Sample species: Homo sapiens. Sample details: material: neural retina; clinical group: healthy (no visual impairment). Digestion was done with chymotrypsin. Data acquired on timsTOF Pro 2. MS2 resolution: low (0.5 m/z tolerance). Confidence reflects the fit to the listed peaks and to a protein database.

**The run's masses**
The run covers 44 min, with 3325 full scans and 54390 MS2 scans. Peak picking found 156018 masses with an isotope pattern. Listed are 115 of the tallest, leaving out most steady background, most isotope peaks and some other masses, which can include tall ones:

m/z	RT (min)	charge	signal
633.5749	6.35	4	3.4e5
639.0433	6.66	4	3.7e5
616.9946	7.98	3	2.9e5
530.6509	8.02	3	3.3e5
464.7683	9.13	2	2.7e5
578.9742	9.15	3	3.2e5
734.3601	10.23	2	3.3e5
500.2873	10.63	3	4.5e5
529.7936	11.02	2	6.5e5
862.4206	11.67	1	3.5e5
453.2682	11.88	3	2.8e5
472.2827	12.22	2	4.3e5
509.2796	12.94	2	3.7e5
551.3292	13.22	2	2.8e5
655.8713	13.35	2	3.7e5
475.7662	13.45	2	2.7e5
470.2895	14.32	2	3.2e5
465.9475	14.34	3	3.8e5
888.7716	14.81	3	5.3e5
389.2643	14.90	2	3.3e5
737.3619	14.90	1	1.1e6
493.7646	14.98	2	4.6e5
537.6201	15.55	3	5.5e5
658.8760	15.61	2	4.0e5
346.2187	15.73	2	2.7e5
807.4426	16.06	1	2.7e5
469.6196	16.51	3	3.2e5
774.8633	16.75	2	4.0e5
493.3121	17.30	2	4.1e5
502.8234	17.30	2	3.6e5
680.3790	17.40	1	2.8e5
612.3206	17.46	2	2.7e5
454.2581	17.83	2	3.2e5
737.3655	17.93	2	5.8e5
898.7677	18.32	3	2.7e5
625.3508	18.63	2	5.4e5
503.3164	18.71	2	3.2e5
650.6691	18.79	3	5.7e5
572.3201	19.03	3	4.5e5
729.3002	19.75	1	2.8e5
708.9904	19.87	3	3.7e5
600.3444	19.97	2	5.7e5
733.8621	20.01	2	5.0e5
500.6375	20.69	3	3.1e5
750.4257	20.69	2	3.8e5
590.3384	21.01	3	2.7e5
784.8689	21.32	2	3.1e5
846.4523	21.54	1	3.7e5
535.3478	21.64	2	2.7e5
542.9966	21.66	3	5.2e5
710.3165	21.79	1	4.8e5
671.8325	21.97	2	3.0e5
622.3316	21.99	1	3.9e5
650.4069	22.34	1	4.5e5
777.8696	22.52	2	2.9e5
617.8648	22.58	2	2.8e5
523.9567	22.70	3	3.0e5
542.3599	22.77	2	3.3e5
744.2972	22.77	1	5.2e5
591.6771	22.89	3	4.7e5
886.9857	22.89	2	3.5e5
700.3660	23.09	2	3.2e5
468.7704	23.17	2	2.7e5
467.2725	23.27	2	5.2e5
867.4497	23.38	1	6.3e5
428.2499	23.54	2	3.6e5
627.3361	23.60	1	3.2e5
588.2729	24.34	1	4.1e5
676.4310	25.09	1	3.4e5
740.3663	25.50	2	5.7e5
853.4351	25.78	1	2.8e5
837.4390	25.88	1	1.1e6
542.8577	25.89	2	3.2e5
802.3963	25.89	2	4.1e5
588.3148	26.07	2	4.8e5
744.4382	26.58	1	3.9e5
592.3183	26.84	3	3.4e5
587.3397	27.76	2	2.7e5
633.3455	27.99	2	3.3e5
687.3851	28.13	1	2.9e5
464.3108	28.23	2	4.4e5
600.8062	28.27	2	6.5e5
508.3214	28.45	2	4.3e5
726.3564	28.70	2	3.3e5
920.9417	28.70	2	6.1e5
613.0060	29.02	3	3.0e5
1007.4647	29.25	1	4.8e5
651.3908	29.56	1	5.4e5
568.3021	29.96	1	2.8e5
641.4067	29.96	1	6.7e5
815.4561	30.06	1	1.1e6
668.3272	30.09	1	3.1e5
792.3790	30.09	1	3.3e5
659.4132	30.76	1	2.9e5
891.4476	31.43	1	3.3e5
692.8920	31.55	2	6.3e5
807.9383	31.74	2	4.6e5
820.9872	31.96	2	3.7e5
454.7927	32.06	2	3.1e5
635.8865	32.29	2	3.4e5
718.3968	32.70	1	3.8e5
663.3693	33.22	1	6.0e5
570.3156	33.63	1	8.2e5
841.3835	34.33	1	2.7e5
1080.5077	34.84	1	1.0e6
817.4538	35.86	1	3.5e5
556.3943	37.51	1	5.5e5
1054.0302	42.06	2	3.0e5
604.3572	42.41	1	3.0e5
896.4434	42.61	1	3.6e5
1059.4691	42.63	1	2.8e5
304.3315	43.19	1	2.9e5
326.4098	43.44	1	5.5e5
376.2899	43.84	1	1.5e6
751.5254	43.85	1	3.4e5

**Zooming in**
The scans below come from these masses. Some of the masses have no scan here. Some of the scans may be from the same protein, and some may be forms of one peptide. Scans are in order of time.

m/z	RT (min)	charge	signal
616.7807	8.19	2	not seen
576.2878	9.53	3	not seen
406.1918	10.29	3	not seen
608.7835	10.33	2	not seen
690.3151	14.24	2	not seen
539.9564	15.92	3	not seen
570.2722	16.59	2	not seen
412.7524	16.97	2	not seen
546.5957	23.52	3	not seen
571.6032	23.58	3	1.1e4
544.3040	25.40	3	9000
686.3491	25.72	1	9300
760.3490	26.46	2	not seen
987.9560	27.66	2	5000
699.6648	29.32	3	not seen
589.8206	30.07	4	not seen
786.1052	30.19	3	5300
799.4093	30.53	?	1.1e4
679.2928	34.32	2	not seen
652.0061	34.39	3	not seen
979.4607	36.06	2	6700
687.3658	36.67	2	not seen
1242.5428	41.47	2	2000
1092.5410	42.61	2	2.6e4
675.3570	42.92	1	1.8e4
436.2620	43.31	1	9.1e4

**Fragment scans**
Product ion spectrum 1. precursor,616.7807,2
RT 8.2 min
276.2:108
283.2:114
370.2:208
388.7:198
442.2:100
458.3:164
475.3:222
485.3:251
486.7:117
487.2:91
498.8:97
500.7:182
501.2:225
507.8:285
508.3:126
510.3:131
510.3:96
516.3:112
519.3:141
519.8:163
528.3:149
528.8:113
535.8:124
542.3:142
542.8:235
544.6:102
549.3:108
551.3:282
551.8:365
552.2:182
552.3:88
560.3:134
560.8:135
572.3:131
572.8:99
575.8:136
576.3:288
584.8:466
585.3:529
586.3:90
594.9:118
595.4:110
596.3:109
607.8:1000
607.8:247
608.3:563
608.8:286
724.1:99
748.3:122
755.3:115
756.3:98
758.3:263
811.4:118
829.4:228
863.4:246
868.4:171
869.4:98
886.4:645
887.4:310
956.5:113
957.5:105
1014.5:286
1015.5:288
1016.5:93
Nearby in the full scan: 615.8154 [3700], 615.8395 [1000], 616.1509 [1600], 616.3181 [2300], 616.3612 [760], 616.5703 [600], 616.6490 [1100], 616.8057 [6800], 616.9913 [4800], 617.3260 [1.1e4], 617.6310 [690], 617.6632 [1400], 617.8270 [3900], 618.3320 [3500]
Ion assignments:
* 370.2 = y3
* 458.3 = b5-NH3
* 475.3 = b5
* 485.3 = y4
* 507.8 = y10²⁺
* 607.8 = p-H2O²⁺
* 748.3 = b8
* 758.3 = y7
* 811.4 = y8-H2O
* 829.4 = y8
* 863.4 = b9
* 868.4 = y9-H2O
* 869.4 = y9-H2O M+1
* 886.4 = y9
* 887.4 = y9 M+1
* 1014.5 = y10
Putative IDs:
#1 AM[Oxidation]KGAGTDDHTL: 99%

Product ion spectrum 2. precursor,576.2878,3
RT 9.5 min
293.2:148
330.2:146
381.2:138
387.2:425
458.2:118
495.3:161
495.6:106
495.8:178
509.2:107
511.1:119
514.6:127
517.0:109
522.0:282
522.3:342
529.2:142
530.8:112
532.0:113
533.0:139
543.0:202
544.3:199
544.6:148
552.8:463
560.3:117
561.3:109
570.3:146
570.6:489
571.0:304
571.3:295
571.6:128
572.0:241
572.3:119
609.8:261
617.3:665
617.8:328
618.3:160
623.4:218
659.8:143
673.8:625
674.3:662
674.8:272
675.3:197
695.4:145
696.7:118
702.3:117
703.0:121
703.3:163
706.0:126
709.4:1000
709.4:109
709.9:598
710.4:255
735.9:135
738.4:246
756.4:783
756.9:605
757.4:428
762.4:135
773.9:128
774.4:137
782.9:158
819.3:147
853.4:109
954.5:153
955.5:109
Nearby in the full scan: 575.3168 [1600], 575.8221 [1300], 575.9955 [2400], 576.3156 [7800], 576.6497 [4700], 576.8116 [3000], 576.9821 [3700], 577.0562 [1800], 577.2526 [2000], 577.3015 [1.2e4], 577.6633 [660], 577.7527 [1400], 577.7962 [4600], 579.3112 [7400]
Ion assignments:
* 293.2 = y2-NH3
* 381.2 = y3
* 387.2 = b7²⁺
* 495.3 = b9²⁺
* 552.8 = b10²⁺
* 570.6 = p-H2O³⁺
* 617.3 = b11²⁺
* 623.4 = y5
* 673.8 = b12²⁺
* 709.4 = b13²⁺
* 738.4 = y6
* 756.4 = y13²⁺
* 853.4 = y7
* 954.5 = y8
* 955.5 = y8 M+1
Putative IDs:
#1 SKAKKDDTDDEIAKY: 99%

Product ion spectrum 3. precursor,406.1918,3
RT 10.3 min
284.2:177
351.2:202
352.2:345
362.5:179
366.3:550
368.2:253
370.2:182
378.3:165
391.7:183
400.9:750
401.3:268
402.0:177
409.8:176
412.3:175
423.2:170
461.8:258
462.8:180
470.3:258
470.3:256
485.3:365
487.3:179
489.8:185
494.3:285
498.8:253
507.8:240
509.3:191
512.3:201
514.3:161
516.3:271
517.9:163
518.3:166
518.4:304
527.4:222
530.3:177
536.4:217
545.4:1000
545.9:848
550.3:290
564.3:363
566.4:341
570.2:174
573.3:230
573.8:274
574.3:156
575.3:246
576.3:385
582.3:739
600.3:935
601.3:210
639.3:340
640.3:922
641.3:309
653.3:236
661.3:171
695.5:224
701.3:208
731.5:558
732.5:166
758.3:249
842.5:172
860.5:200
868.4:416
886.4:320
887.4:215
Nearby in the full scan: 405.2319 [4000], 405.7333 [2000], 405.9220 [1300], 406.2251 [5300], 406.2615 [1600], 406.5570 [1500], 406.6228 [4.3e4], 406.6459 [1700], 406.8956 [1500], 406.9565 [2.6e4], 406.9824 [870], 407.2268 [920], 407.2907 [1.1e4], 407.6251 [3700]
Relative to scan 1, the neutral mass is about 15.99 Da lighter. The peaks in common include that scan's y3, y4, y7, y9 and y10²⁺.
Ion assignments:
* 351.2 = y6²⁺
* 370.2 = y3
* 485.3 = y4
* 507.8 = y10²⁺
* 516.3 = b6
* 573.3 = y11²⁺
* 600.3 = y5
* 601.3 = y5 M+1
* 701.3 = y6
* 758.3 = y7
* 886.4 = y9
* 887.4 = y9 M+1
Putative IDs:
#1 AMKGAGTDDHTL: 99%

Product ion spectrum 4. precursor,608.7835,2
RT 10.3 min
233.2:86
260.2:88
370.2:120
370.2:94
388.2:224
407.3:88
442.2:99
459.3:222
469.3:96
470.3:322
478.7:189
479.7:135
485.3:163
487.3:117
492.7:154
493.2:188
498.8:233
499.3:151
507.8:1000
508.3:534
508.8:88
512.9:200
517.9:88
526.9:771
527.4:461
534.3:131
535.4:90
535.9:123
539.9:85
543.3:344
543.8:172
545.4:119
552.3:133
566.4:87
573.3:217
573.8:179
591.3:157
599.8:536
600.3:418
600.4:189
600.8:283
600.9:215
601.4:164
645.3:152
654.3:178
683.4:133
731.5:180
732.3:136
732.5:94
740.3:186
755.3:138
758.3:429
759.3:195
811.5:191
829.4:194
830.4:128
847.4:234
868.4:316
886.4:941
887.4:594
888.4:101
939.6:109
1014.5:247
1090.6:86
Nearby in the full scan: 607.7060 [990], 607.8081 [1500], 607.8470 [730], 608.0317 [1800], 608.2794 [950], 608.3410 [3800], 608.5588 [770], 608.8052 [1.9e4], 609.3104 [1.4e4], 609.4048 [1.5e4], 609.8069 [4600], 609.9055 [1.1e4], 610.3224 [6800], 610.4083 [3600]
Same neutral mass as scan 3, in a different charge state and at about the same time. Recurring here: that scan's y4, y7, y9, y10²⁺ and y11²⁺.
Ion assignments:
* 233.2 = y2
* 370.2 = y3 or b4-H2O
* 388.2 = b4
* 442.2 = b5-NH3
* 459.3 = b5
* 485.3 = y4
* 499.3 = b6-NH3
* 507.8 = y10²⁺
* 543.3 = b11²⁺
* 573.3 = y11²⁺
* 599.8 = p-H2O²⁺
* 740.3 = y7-H2O
* 758.3 = y7
* 759.3 = y7 M+1
* 829.4 = y8 or b9-H2O
* 847.4 = b9
* 886.4 = y9
* 887.4 = y9 M+1
* 1014.5 = y10
Putative IDs:
#1 AMKGAGTDDHTL: 99%

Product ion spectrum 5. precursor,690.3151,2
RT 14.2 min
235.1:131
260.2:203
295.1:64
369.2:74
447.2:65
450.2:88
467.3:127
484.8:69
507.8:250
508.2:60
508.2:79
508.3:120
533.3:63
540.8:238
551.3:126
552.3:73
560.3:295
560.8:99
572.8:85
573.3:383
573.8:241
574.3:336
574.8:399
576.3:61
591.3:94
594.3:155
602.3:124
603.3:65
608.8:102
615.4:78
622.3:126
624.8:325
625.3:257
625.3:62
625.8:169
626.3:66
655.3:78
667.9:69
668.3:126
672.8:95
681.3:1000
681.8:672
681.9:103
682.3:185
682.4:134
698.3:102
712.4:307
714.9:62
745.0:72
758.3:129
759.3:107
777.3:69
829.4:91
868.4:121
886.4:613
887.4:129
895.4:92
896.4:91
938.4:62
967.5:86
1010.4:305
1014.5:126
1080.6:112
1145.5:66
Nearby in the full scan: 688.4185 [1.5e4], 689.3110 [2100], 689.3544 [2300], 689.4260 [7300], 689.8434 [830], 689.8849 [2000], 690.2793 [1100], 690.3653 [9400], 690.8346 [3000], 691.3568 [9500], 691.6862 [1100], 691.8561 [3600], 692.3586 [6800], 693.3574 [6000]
Against scan 3, the neutral mass is about 163.06 Da heavier. Shared peaks include that scan's y7, y9, y10²⁺ and y11²⁺.
Ion assignments:
* 235.1 = b2
* 467.3 = y4-H2O
* 507.8 = y10²⁺
* 533.3 = b5-H2O
* 551.3 = b5
* 573.3 = y11²⁺
* 594.3 = a6
* 608.8 = y12²⁺
* 622.3 = b6
* 624.8 = b12²⁺
* 681.3 = p-H2O²⁺
* 758.3 = y7
* 829.4 = y8
* 868.4 = y9-H2O
* 886.4 = y9
* 887.4 = y9 M+1
* 895.4 = b9
* 1010.4 = b10
* 1014.5 = y10
* 1145.5 = y11
Putative IDs:
#1 YAMKGAGTDDHTL: 99%

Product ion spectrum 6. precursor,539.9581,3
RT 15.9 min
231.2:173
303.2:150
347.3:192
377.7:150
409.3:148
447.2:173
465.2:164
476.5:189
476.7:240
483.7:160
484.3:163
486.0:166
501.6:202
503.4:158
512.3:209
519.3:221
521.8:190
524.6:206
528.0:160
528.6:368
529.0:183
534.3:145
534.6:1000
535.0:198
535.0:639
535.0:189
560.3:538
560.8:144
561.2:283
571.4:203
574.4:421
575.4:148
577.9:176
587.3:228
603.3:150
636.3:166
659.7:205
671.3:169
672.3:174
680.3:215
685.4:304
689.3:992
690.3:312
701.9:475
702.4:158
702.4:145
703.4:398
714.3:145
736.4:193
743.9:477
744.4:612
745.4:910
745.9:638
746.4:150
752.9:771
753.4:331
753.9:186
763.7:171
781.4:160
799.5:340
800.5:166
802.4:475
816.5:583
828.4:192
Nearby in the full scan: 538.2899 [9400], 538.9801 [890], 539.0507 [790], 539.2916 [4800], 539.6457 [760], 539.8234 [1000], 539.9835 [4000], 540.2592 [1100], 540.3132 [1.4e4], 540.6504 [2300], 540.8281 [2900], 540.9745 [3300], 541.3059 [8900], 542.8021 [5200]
Ion assignments:
* 347.3 = y3
* 465.2 = y8²⁺
* 503.4 = y4
* 534.3 = p-H2O³⁺
* 560.3 = b5
* 574.4 = y5
* 575.4 = y5 M+1
* 587.3 = y10²⁺
* 636.3 = b11²⁺
* 672.3 = b6-NH3
* 689.3 = b6
* 690.3 = b6 M+1
* 701.9 = y12²⁺
* 702.4 = y6
* 743.9 = b13²⁺
* 745.4 = y13²⁺
* 802.4 = b7
* 816.5 = y7
Putative IDs:
#1 KSTQDEINQARSKL: 99%

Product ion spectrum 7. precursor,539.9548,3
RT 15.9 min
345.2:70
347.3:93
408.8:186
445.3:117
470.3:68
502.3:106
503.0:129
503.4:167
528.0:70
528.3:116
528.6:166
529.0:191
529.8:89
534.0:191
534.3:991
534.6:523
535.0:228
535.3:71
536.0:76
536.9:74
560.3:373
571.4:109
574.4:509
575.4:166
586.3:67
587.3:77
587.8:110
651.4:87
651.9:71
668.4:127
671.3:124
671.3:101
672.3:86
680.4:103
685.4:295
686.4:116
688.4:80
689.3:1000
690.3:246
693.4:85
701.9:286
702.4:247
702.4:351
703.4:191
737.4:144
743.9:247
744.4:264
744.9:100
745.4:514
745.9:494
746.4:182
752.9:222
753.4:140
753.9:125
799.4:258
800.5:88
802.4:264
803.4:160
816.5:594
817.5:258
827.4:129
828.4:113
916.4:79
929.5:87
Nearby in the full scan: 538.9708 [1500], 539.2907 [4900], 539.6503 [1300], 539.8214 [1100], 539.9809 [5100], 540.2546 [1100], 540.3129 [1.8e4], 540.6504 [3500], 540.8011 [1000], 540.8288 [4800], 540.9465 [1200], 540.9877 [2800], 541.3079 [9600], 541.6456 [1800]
The same precursor as scan 6 and at about the same time. Recurring here: that scan's y3, y4, y5, y6, y7, y10²⁺, y12²⁺ and y13²⁺.
Ion assignments:
* 345.2 = b6²⁺
* 347.3 = y3
* 408.8 = y7²⁺
* 445.3 = b4
* 503.4 = y4
* 534.3 = p-H2O³⁺
* 560.3 = b5
* 574.4 = y5
* 575.4 = y5 M+1
* 587.3 = y10²⁺
* 651.4 = y11²⁺
* 685.4 = y6-NH3
* 686.4 = y6-NH3 M+1
* 689.3 = b6
* 690.3 = b6 M+1
* 701.9 = y12²⁺
* 702.4 = y6
* 703.4 = y6 M+1
* 743.9 = b13²⁺
* 745.4 = y13²⁺
* 802.4 = b7
* 803.4 = b7 M+1
* 816.5 = y7
* 817.5 = y7 M+1
* 916.4 = b8
* 929.5 = y8
Putative IDs:
#1 KSTQDEINQARSKL: 99%

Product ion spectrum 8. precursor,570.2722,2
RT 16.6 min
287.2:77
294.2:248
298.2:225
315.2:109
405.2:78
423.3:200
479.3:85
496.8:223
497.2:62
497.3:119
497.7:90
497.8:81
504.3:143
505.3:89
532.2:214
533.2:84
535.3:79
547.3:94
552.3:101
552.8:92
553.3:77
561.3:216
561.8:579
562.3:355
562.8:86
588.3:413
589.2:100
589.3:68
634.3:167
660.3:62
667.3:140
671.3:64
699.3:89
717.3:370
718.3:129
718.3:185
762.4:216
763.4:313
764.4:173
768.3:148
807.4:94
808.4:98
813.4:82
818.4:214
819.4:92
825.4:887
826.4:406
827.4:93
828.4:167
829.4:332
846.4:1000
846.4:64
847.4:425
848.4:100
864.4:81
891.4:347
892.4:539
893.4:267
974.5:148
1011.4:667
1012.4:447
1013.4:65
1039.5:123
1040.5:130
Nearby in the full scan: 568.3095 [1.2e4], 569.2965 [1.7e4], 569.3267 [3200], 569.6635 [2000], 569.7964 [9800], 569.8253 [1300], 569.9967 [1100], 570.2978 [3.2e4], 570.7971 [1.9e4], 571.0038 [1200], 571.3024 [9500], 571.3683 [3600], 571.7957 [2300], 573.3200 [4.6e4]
Ion assignments:
* 287.2 = a2
* 294.2 = y2
* 298.2 = b2-NH3
* 315.2 = b2
* 405.2 = y3-H2O
* 423.3 = y3
* 497.2 = y8-H2O²⁺
* 535.3 = y4-NH3
* 552.3 = y4
* 561.3 = p-H2O²⁺
* 588.3 = b5
* 589.2 = b5 M+1
* 667.3 = y5
* 699.3 = b6-H2O
* 717.3 = b6
* 718.3 = b6 M+1
* 768.3 = y6
* 807.4 = y7-H2O
* 808.4 = y7-NH3
* 818.4 = a7
* 825.4 = y7
* 826.4 = y7 M+1
* 828.4 = b7-H2O
* 829.4 = b7-NH3
* 846.4 = b7
* 974.5 = b8
* 1011.4 = y8
* 1012.4 = y8 M+1
Putative IDs:
#1 KWGTDEEKF: 99%

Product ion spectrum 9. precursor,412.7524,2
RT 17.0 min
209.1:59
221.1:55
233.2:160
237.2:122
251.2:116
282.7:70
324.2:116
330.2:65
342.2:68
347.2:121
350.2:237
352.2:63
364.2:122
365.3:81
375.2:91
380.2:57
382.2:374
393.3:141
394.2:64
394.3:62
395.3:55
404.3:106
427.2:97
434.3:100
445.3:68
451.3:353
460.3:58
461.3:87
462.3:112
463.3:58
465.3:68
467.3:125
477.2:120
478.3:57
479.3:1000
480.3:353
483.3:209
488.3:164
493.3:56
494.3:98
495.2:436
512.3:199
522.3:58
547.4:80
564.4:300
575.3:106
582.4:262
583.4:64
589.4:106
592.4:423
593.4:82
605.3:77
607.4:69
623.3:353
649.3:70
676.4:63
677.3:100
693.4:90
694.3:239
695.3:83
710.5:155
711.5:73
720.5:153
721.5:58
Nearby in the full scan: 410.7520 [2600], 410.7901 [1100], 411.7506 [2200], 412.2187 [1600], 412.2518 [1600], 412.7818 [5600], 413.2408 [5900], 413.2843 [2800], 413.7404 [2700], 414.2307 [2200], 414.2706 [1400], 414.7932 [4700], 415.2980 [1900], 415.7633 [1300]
Ion assignments:
* 233.2 = y2
* 324.2 = b3-H2O
* 342.2 = b3
* 461.3 = b4-H2O
* 462.3 = b4-NH3
* 465.3 = y4-H2O
* 479.3 = b4
* 480.3 = b4 M+1
* 483.3 = y4
* 575.3 = b5-NH3
* 582.4 = y5
* 583.4 = y5 M+1
* 592.4 = b5
* 593.4 = b5 M+1
* 676.4 = b6-NH3
* 693.4 = b6
* 710.5 = y6
* 711.5 = y6 M+1
Putative IDs:
#1 NKVHITL: 99%

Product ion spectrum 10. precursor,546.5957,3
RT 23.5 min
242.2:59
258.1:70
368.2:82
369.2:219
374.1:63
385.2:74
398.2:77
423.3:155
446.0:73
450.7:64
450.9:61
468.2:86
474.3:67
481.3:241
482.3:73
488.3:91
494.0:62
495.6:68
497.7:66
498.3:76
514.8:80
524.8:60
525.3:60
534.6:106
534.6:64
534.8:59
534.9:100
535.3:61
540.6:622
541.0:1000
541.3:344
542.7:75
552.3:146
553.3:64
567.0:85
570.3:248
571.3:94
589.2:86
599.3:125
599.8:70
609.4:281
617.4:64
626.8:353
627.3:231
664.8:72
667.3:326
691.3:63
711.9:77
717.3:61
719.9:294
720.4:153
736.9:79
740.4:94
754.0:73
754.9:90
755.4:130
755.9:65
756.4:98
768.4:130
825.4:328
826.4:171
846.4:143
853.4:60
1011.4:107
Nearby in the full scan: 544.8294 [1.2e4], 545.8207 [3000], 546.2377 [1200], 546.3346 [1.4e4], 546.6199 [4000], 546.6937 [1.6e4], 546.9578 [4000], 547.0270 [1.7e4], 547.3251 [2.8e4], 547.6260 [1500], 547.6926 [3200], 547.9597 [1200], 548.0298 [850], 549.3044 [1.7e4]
Relative to scan 8, the neutral mass is about 498.24 Da heavier. Recurring here: that scan's y3, y4, y5, y6, y7 and y8.
Ion assignments:
* 368.2 = b4-H2O
* 369.2 = b4-NH3
* 398.2 = b7-H2O²⁺
* 423.3 = y3
* 481.3 = b5-H2O
* 534.9 = b10-H2O²⁺
* 541.0 = p-H2O³⁺
* 552.3 = y4
* 553.3 = y4 M+1
* 570.3 = y9²⁺
* 599.3 = b11-H2O²⁺ or a6
* 609.4 = b6-H2O
* 626.8 = y10²⁺
* 627.3 = b6
* 667.3 = y5
* 691.3 = y11²⁺
* 719.9 = y12²⁺
* 736.9 = b13²⁺
* 755.4 = y13²⁺
* 768.4 = y6
* 825.4 = y7
* 826.4 = y7 M+1
* 853.4 = b8-NH3
* 1011.4 = y8
Putative IDs:
#1 QAGELKWGTDEEKF: 99%

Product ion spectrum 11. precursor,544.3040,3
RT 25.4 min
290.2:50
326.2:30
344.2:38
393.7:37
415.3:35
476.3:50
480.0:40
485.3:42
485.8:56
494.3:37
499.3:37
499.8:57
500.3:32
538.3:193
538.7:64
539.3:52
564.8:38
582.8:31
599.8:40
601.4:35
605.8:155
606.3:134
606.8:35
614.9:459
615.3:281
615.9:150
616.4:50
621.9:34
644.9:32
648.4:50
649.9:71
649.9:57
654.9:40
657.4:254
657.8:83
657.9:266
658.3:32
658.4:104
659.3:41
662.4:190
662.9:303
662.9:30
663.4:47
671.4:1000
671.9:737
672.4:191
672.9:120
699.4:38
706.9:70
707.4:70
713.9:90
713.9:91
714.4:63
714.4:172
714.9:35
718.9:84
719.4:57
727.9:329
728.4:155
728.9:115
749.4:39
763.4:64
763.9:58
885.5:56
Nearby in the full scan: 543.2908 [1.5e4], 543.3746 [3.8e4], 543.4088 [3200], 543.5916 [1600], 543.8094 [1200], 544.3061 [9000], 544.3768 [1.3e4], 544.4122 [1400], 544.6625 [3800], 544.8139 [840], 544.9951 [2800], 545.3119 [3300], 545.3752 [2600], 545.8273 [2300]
Ion assignments:
* 538.3 = p-H2O³⁺
* 614.9 = b12²⁺
* 657.9 = b7
* 671.4 = b13²⁺
* 727.9 = b14²⁺
Putative IDs:
#1 KGAGTNEKVLTEIIAS: 99%

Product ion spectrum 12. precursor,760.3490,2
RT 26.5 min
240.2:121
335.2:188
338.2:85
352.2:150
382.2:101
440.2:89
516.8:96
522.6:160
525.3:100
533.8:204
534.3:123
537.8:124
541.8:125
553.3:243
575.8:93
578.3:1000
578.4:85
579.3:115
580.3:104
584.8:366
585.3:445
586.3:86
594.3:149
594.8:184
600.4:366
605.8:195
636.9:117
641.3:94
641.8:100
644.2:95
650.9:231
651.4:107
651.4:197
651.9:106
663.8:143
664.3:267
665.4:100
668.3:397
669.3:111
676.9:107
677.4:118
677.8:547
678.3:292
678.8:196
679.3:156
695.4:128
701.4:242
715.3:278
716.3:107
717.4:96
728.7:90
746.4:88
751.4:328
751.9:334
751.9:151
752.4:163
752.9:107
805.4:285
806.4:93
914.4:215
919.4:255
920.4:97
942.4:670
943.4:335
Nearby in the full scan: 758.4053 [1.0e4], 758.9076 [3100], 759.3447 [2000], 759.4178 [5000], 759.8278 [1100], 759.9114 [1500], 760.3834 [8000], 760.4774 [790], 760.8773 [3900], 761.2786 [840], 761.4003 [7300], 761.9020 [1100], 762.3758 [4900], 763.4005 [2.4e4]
Ion assignments:
* 352.2 = y2
* 440.2 = b4
* 525.3 = a5
* 553.3 = b5
* 578.3 = y4
* 584.8 = b10²⁺
* 651.4 = b6-NH3
* 668.3 = b6
* 669.3 = b6 M+1
* 677.8 = b11²⁺
* 715.3 = y5
* 716.3 = y5 M+1
* 751.4 = p-H2O²⁺
* 805.4 = b7
* 806.4 = b7 M+1
* 942.4 = b8
* 943.4 = b8 M+1
Putative IDs:
#1 [Gln->pyro-Glu]-QAEKLDHHPEWF: 99%

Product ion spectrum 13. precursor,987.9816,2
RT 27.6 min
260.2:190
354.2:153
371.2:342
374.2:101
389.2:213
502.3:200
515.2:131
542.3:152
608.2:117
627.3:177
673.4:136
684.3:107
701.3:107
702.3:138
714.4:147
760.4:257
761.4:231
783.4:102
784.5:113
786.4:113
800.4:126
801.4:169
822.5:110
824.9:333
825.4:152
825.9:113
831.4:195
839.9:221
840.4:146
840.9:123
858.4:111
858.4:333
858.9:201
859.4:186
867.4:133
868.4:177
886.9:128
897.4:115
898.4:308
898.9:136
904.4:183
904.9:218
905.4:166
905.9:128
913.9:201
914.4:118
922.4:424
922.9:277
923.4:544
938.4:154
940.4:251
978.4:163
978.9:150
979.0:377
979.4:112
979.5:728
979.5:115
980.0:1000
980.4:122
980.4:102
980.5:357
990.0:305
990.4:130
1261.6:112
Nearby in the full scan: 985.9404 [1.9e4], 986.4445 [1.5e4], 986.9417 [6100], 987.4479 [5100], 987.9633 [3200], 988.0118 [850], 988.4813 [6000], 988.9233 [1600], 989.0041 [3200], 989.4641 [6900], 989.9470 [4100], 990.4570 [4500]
Ion assignments:
* 260.2 = y2
* 354.2 = b3-NH3
* 371.2 = b3
* 389.2 = y3
* 502.3 = y4
* 673.4 = y6
* 714.4 = b6
* 760.4 = y7
* 801.4 = a7
* 858.4 = b15²⁺ or y15-H2O²⁺
* 867.4 = y15²⁺
* 922.4 = b16²⁺
* 979.5 = p-H2O²⁺
* 990.4 = y9
* 1261.6 = y11
Putative IDs:
#1 QIEETIDRETSGNLEQL: 99%

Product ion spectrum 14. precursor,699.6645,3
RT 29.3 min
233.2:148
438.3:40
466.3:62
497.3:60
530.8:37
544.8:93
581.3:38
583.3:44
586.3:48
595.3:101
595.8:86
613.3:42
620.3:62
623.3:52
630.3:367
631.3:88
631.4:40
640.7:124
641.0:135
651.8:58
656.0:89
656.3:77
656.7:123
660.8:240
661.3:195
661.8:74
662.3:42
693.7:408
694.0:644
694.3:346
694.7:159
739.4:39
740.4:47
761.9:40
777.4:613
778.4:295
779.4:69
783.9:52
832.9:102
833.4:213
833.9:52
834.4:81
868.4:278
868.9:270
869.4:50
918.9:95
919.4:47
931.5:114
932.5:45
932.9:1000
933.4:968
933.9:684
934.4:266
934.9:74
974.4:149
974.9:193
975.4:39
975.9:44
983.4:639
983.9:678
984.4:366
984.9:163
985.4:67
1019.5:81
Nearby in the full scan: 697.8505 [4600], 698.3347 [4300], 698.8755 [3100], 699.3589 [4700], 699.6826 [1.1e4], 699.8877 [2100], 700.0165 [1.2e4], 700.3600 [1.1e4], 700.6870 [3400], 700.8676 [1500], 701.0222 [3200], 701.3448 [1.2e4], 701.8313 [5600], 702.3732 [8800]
Ion assignments:
* 233.2 = y2
* 466.3 = b9²⁺
* 497.3 = b5-H2O
* 613.3 = b6-NH3
* 630.3 = b6
* 631.3 = b6 M+1
* 660.8 = y12²⁺
* 694.0 = p-H2O³⁺
* 777.4 = b7
* 778.4 = b7 M+1
* 832.9 = b15²⁺
* 868.4 = b16²⁺
* 931.5 = b9
* 932.5 = b9 M+1
* 932.9 = b17²⁺
* 974.4 = b18-H2O²⁺
* 983.9 = b18²⁺
* 1019.5 = y9
Putative IDs:
#1 RGTVTDFPGFDERADAETL: 99%

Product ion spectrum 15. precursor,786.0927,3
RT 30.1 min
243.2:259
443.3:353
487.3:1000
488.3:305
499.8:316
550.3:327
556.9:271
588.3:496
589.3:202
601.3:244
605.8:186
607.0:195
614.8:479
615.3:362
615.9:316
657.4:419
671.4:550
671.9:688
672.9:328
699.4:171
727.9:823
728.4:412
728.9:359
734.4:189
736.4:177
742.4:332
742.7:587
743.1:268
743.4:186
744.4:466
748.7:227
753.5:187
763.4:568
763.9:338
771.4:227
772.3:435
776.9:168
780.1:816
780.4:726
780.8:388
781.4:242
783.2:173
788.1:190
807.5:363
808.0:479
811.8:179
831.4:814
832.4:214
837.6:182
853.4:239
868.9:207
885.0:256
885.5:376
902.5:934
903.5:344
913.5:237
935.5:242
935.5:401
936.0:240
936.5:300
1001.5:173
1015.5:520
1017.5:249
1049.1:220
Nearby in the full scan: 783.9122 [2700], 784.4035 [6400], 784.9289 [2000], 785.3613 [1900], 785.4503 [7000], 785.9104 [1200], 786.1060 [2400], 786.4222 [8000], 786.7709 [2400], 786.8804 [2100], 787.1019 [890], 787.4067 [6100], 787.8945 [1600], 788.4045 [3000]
Relative to scan 11, the neutral mass is about 725.37 Da heavier. The peaks in common include scan 11's b12²⁺, b13²⁺ and b14²⁺.
Ion assignments:
* 243.2 = y2-H2O
* 443.3 = b9²⁺
* 487.3 = y4
* 488.3 = y4 M+1
* 499.8 = b10²⁺
* 550.3 = b11²⁺
* 588.3 = y5
* 589.3 = y5 M+1
* 605.8 = b12-H2O²⁺
* 614.8 = b12²⁺
* 671.4 = b13²⁺
* 699.4 = b20³⁺
* 727.9 = b14²⁺
* 736.4 = y13²⁺
* 744.4 = y6
* 763.4 = b15²⁺
* 780.1 = p-H2O³⁺
* 831.4 = y7
* 832.4 = y7 M+1
* 885.0 = b17²⁺
* 885.5 = b9
* 902.5 = y8
* 903.5 = y8 M+1
* 935.5 = b18²⁺
* 1015.5 = y9
* 1049.1 = b20²⁺
Putative IDs:
#1 KGAGTNEKVLTEIIASRTPEEL: 99%

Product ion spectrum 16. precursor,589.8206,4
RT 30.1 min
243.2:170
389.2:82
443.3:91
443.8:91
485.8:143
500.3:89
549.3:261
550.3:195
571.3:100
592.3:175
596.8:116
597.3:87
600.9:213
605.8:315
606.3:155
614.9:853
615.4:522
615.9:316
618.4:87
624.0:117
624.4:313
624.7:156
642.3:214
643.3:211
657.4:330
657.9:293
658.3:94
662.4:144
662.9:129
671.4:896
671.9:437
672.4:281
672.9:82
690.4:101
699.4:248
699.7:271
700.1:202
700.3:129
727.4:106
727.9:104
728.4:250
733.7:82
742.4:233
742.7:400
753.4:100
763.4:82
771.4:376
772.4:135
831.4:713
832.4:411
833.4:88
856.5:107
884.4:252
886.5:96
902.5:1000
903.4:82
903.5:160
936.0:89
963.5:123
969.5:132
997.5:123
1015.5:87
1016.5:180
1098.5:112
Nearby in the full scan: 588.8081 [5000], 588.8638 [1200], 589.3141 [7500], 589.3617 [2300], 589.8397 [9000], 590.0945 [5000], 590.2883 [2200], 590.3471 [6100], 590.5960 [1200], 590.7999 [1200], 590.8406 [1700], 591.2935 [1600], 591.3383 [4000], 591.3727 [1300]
The same neutral mass as scan 15, at another charge and at about the same time. Recurring here: that scan's b9²⁺, b12²⁺, b13²⁺, b15²⁺, b18²⁺, y7, y8 and y9.
Ion assignments:
* 243.2 = y2-H2O
* 443.3 = b9²⁺
* 605.8 = b12-H2O²⁺
* 614.9 = b12²⁺
* 624.4 = b18³⁺
* 671.4 = b13²⁺
* 742.7 = b21³⁺
* 763.4 = b15²⁺
* 831.4 = y7
* 832.4 = y7 M+1
* 884.4 = y8-H2O
* 902.5 = y8
* 903.4 = y8 M+1
* 936.0 = b18²⁺
* 997.5 = y9-H2O
* 1015.5 = y9
Putative IDs:
#1 KGAGTNEKVLTEIIASRTPEEL: 99%

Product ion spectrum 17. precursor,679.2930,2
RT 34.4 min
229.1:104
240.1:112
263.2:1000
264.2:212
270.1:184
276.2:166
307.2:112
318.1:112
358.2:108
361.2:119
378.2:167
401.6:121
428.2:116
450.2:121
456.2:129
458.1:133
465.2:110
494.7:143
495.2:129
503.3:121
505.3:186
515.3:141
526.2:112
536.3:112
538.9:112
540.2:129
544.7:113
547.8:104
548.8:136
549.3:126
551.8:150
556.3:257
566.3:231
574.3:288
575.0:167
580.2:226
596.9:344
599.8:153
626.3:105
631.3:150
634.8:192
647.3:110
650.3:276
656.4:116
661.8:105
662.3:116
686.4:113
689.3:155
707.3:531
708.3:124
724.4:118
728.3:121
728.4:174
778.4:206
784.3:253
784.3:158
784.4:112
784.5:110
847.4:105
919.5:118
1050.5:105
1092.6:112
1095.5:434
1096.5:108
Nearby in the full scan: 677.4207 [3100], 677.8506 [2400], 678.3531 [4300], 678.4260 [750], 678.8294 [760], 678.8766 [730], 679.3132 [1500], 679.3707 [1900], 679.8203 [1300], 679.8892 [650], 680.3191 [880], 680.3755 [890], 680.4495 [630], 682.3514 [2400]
Ion assignments:
* 263.2 = y2
* 276.2 = b3
* 361.2 = a4 or y3-NH3
* 378.2 = y3
* 428.2 = b5-H2O
* 503.3 = b6
* 556.3 = b7-H2O
* 574.3 = b7
* 580.2 = y5
* 631.3 = b8
* 778.4 = b9
* 784.3 = y7
* 847.4 = b10-H2O
* 1095.5 = b12
* 1096.5 = b12 M+1
Putative IDs:
#1 TSSLGGAGFSDDPF: 90%

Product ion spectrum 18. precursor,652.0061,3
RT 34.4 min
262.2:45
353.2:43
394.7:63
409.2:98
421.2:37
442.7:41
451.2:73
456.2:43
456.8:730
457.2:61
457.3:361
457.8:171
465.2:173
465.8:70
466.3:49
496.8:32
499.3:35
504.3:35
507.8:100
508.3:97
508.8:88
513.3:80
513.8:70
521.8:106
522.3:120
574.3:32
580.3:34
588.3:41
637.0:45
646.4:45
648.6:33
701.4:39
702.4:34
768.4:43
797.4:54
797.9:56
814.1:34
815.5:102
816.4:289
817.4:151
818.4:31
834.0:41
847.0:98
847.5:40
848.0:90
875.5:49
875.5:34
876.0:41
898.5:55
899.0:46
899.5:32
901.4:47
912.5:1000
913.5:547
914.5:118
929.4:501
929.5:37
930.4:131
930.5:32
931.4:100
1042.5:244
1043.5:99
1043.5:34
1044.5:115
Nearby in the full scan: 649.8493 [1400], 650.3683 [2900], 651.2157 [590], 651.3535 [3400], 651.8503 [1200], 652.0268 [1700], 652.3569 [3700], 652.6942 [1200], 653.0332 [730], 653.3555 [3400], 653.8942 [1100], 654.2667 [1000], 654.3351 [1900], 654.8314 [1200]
Ion assignments:
* 262.2 = y2
* 456.8 = y8²⁺
* 465.2 = b8²⁺
* 508.3 = b13³⁺
* 521.8 = b9²⁺
* 588.3 = y5
* 701.4 = y6
* 815.5 = y7
* 816.4 = b7
* 817.4 = b7 M+1
* 834.0 = y14²⁺
* 847.0 = b15²⁺
* 875.5 = b16²⁺
* 898.5 = y15²⁺
* 912.5 = y8
* 913.5 = y8 M+1
* 929.4 = b8
* 1042.5 = b9
* 1043.5 = b9 M+1
Putative IDs:
#1 SAEERDQLLPNLRAVGW: 99%

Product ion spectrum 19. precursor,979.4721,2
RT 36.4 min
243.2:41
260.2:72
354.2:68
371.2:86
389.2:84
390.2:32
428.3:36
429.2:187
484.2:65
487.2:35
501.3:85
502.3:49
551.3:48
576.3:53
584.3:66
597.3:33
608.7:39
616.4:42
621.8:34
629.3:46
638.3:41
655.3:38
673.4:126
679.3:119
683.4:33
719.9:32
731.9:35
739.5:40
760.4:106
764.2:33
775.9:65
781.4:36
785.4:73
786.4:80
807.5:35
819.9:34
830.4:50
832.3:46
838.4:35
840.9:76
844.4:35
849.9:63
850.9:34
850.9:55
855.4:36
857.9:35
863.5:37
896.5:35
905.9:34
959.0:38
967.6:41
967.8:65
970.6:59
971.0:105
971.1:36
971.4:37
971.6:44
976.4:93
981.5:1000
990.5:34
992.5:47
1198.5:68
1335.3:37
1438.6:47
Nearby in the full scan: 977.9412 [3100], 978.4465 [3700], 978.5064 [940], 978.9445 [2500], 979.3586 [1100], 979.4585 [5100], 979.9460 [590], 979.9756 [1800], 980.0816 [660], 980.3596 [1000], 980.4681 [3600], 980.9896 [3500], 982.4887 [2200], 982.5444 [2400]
Against scan 13, this peptide measures about 17.02 Da lighter. Recurring here: scan 13's y2, y3, y4, y6, y7 and y9. Moved by the same mass: that scan's b3 to 354.2.
Ion assignments:
* 243.2 = y2-NH3
* 260.2 = y2
* 354.2 = b3
* 371.2 = y3-H2O
* 389.2 = y3
* 484.2 = y4-H2O
* 502.3 = y4
* 584.3 = b5
* 616.4 = y5
* 655.3 = y6-H2O
* 673.4 = y6
* 679.3 = b6-H2O
* 760.4 = y7
* 844.4 = y8-NH3
* 970.6 = p-H2O²⁺
* 990.5 = y9
* 1198.5 = b10
* 1438.6 = b13-H2O
Putative IDs:
#1 [Gln->pyro-Glu]-QIEETIDRETSGNLEQL: 99%

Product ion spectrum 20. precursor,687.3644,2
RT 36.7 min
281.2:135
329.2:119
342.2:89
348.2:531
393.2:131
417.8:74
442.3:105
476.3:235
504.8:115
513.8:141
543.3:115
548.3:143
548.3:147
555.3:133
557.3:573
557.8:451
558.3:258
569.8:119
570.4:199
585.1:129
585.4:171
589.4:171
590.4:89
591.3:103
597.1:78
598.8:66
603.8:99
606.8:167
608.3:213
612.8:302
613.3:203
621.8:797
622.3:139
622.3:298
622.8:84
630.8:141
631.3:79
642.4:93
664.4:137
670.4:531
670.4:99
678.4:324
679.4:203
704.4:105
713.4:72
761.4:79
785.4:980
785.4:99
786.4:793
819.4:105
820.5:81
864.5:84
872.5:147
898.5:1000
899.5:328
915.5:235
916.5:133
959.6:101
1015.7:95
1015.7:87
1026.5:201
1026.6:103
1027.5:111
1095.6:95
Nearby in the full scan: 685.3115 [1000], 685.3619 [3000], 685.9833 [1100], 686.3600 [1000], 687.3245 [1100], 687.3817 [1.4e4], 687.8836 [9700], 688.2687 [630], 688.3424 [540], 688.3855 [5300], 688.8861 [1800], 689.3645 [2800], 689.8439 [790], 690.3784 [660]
Ion assignments:
* 329.2 = b3
* 348.2 = y3
* 442.3 = b4
* 476.3 = y4
* 555.3 = b5
* 557.3 = b10²⁺
* 589.4 = y5
* 621.8 = b11²⁺
* 642.4 = a6
* 670.4 = b6
* 678.4 = p-H2O²⁺
* 704.4 = y6
* 785.4 = b7
* 819.4 = y7
* 898.5 = b8
* 899.5 = b8 M+1
* 915.5 = y8-NH3
* 916.5 = y8-NH3 M+1
* 1026.5 = b9
* 1095.6 = b10-H2O
Putative IDs:
#1 GRDLLDDLKSEL: 99%

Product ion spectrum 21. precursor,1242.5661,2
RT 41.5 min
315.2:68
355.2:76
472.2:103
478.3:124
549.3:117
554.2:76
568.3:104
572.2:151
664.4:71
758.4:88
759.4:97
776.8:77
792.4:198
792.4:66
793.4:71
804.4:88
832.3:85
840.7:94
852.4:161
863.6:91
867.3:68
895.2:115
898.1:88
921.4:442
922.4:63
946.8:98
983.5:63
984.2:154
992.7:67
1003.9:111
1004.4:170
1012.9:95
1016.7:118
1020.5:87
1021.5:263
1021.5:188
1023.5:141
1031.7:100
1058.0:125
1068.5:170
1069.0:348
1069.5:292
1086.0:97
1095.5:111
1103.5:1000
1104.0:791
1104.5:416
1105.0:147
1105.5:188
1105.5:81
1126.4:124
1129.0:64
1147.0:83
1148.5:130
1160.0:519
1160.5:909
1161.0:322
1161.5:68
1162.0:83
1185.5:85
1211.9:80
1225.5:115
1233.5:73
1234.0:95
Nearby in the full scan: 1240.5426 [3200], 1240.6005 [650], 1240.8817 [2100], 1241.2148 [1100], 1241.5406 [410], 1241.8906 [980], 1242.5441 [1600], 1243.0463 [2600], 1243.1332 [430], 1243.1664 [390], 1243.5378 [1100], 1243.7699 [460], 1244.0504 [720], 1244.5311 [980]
Ion assignments:
* 478.3 = y4
* 549.3 = y5
* 568.3 = b5
* 664.4 = y6
* 792.4 = y7
* 921.4 = y8
* 922.4 = y8 M+1
* 1003.9 = b19²⁺
* 1004.4 = b10-NH3
* 1020.5 = y9
* 1021.5 = b10
* 1103.5 = b21²⁺
* 1148.5 = y10
* 1160.5 = b22²⁺
* 1233.5 = p-H2O²⁺
Putative IDs:
#1 [Gln->pyro-Glu]-QANRDPDAGIDEAQVEQDAQALF: 99%

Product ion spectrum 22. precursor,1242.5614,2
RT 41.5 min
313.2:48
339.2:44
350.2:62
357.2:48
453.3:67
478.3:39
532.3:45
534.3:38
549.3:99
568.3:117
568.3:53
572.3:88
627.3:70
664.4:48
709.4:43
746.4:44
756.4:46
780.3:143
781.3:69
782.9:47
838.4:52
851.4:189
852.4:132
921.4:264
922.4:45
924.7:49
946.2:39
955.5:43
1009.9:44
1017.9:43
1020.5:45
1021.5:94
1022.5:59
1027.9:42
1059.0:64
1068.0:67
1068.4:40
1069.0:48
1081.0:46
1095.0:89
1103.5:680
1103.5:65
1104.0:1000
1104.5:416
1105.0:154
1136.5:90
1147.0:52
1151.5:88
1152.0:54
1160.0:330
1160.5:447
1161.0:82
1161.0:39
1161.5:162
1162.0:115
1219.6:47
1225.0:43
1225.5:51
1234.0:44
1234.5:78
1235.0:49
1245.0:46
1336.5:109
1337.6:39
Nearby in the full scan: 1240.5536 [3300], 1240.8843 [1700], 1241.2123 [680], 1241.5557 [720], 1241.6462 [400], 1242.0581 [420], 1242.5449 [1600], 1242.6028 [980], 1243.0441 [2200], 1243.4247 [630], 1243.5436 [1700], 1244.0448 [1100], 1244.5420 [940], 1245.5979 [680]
Same precursor as scan 21 and at about the same time. The peaks in common include that scan's b5, b10, b22²⁺, y4, y5, y6, y8 and y9.
Ion assignments:
* 350.2 = y3
* 453.3 = b4
* 478.3 = y4
* 532.3 = y5-NH3
* 549.3 = y5
* 568.3 = b5
* 664.4 = y6
* 780.3 = b7
* 781.3 = b7 M+1
* 851.4 = b8
* 852.4 = b8 M+1
* 921.4 = y8
* 922.4 = y8 M+1
* 1020.5 = y9
* 1021.5 = b10
* 1022.5 = b10 M+1
* 1104.0 = b21²⁺
* 1136.5 = b11
* 1151.5 = y21²⁺
* 1160.5 = b22²⁺
* 1219.6 = y11
* 1336.5 = b13
* 1337.6 = b13 M+1
Putative IDs:
#1 [Gln->pyro-Glu]-QANRDPDAGIDEAQVEQDAQALF: 99%

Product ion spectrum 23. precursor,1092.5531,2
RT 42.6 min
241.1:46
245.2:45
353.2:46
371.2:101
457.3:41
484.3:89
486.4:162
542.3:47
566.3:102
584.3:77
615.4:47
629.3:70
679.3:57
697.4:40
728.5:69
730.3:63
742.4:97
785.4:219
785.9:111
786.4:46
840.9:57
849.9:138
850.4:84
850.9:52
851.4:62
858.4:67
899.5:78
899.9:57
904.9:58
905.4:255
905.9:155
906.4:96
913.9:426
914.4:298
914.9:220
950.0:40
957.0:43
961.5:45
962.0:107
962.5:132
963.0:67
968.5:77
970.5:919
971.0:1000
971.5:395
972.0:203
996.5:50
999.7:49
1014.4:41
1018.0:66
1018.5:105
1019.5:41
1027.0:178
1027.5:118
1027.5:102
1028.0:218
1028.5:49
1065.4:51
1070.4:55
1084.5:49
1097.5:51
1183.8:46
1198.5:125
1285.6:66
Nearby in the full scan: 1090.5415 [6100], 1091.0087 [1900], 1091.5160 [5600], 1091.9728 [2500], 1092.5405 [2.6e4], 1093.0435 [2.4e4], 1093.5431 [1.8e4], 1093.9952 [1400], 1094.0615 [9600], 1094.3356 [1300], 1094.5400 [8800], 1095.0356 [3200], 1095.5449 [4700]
Relative to scan 19, the neutral mass is about 226.16 Da heavier. The peaks in common include scan 19's b5 and b10. Moved by the same mass: that scan's y2 to 486.4 (y4 here), y3 to 615.4 (y5 here), y4 to 728.5 (y6 here), y6 to 899.5 (y8 here).
Ion assignments:
* 245.2 = y2
* 486.4 = y4
* 566.3 = b5-H2O
* 584.3 = b5
* 615.4 = y5
* 679.3 = b6-H2O
* 697.4 = b6
* 728.5 = y6
* 785.4 = b14²⁺
* 849.9 = b15²⁺
* 899.5 = y8
* 913.9 = b16²⁺
* 970.5 = b17²⁺
* 1027.0 = b18²⁺
* 1028.0 = y18-H2O²⁺
* 1097.5 = b9
* 1198.5 = b10
* 1285.6 = b11
Putative IDs:
#1 [Gln->pyro-Glu]-QIEETIDRETSGNLEQLLL: 99%

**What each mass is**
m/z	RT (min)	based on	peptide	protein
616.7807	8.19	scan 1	AM[Oxidation]KGAGTDDHTL	ANXA5
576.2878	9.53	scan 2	SKAKKDDTDDEIAKY	CANX
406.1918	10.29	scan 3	AMKGAGTDDHTL	ANXA5
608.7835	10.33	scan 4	AMKGAGTDDHTL	ANXA5
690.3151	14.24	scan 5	YAMKGAGTDDHTL	ANXA5
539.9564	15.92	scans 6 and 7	KSTQDEINQARSKL	EPS15L1
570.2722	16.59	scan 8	KWGTDEEKF	ANXA5
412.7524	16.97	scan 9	NKVHITL	PCBD1
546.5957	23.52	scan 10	QAGELKWGTDEEKF	ANXA5
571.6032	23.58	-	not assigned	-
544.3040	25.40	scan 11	KGAGTNEKVLTEIIAS	ANXA5
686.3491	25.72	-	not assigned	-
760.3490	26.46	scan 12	[Gln->pyro-Glu]-QAEKLDHHPEWF	PCBD1
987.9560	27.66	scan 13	QIEETIDRETSGNLEQL	ANXA5
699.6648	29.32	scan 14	RGTVTDFPGFDERADAETL	ANXA5
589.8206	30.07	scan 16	KGAGTNEKVLTEIIASRTPEEL	ANXA5
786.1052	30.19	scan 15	KGAGTNEKVLTEIIASRTPEEL	ANXA5
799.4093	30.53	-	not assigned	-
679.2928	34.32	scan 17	TSSLGGAGFSDDPF	EPS15L1
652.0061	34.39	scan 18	SAEERDQLLPNLRAVGW	PCBD1
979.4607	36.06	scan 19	[Gln->pyro-Glu]-QIEETIDRETSGNLEQL	ANXA5
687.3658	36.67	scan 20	GRDLLDDLKSEL	ANXA5 (or a close relative)
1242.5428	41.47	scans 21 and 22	[Gln->pyro-Glu]-QANRDPDAGIDEAQVEQDAQALF	ANXA5
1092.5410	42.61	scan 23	[Gln->pyro-Glu]-QIEETIDRETSGNLEQLLL	ANXA5
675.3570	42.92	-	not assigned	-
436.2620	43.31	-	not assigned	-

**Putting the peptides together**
- Scans 1, 3, 4, 5, 8, 10, 11, 13, 14, 15, 16, 19, 20, 21, 22 and 23: 11 peptides of Annexin A5 (ANXA5, P08758). These scans cover residues 6-24, 62-73, 101-122, 158-194, 220-238 and 257-269 of its 320 residues. 1 of the peptides could also come from a close relative.
- Scans 6, 7 and 17: 2 peptides of Epidermal growth factor receptor substrate 15-like 1 (EPS15L1, Q9UBC2). These scans cover residues 534-547 and 757-770 of its 864 residues.
- Scans 9, 12 and 18: 3 peptides of Pterin-4-alpha-carbinolamine dehydratase (PCBD1, P61457). These scans cover residues 9-25, 56-67 and 71-77 of its 104 residues.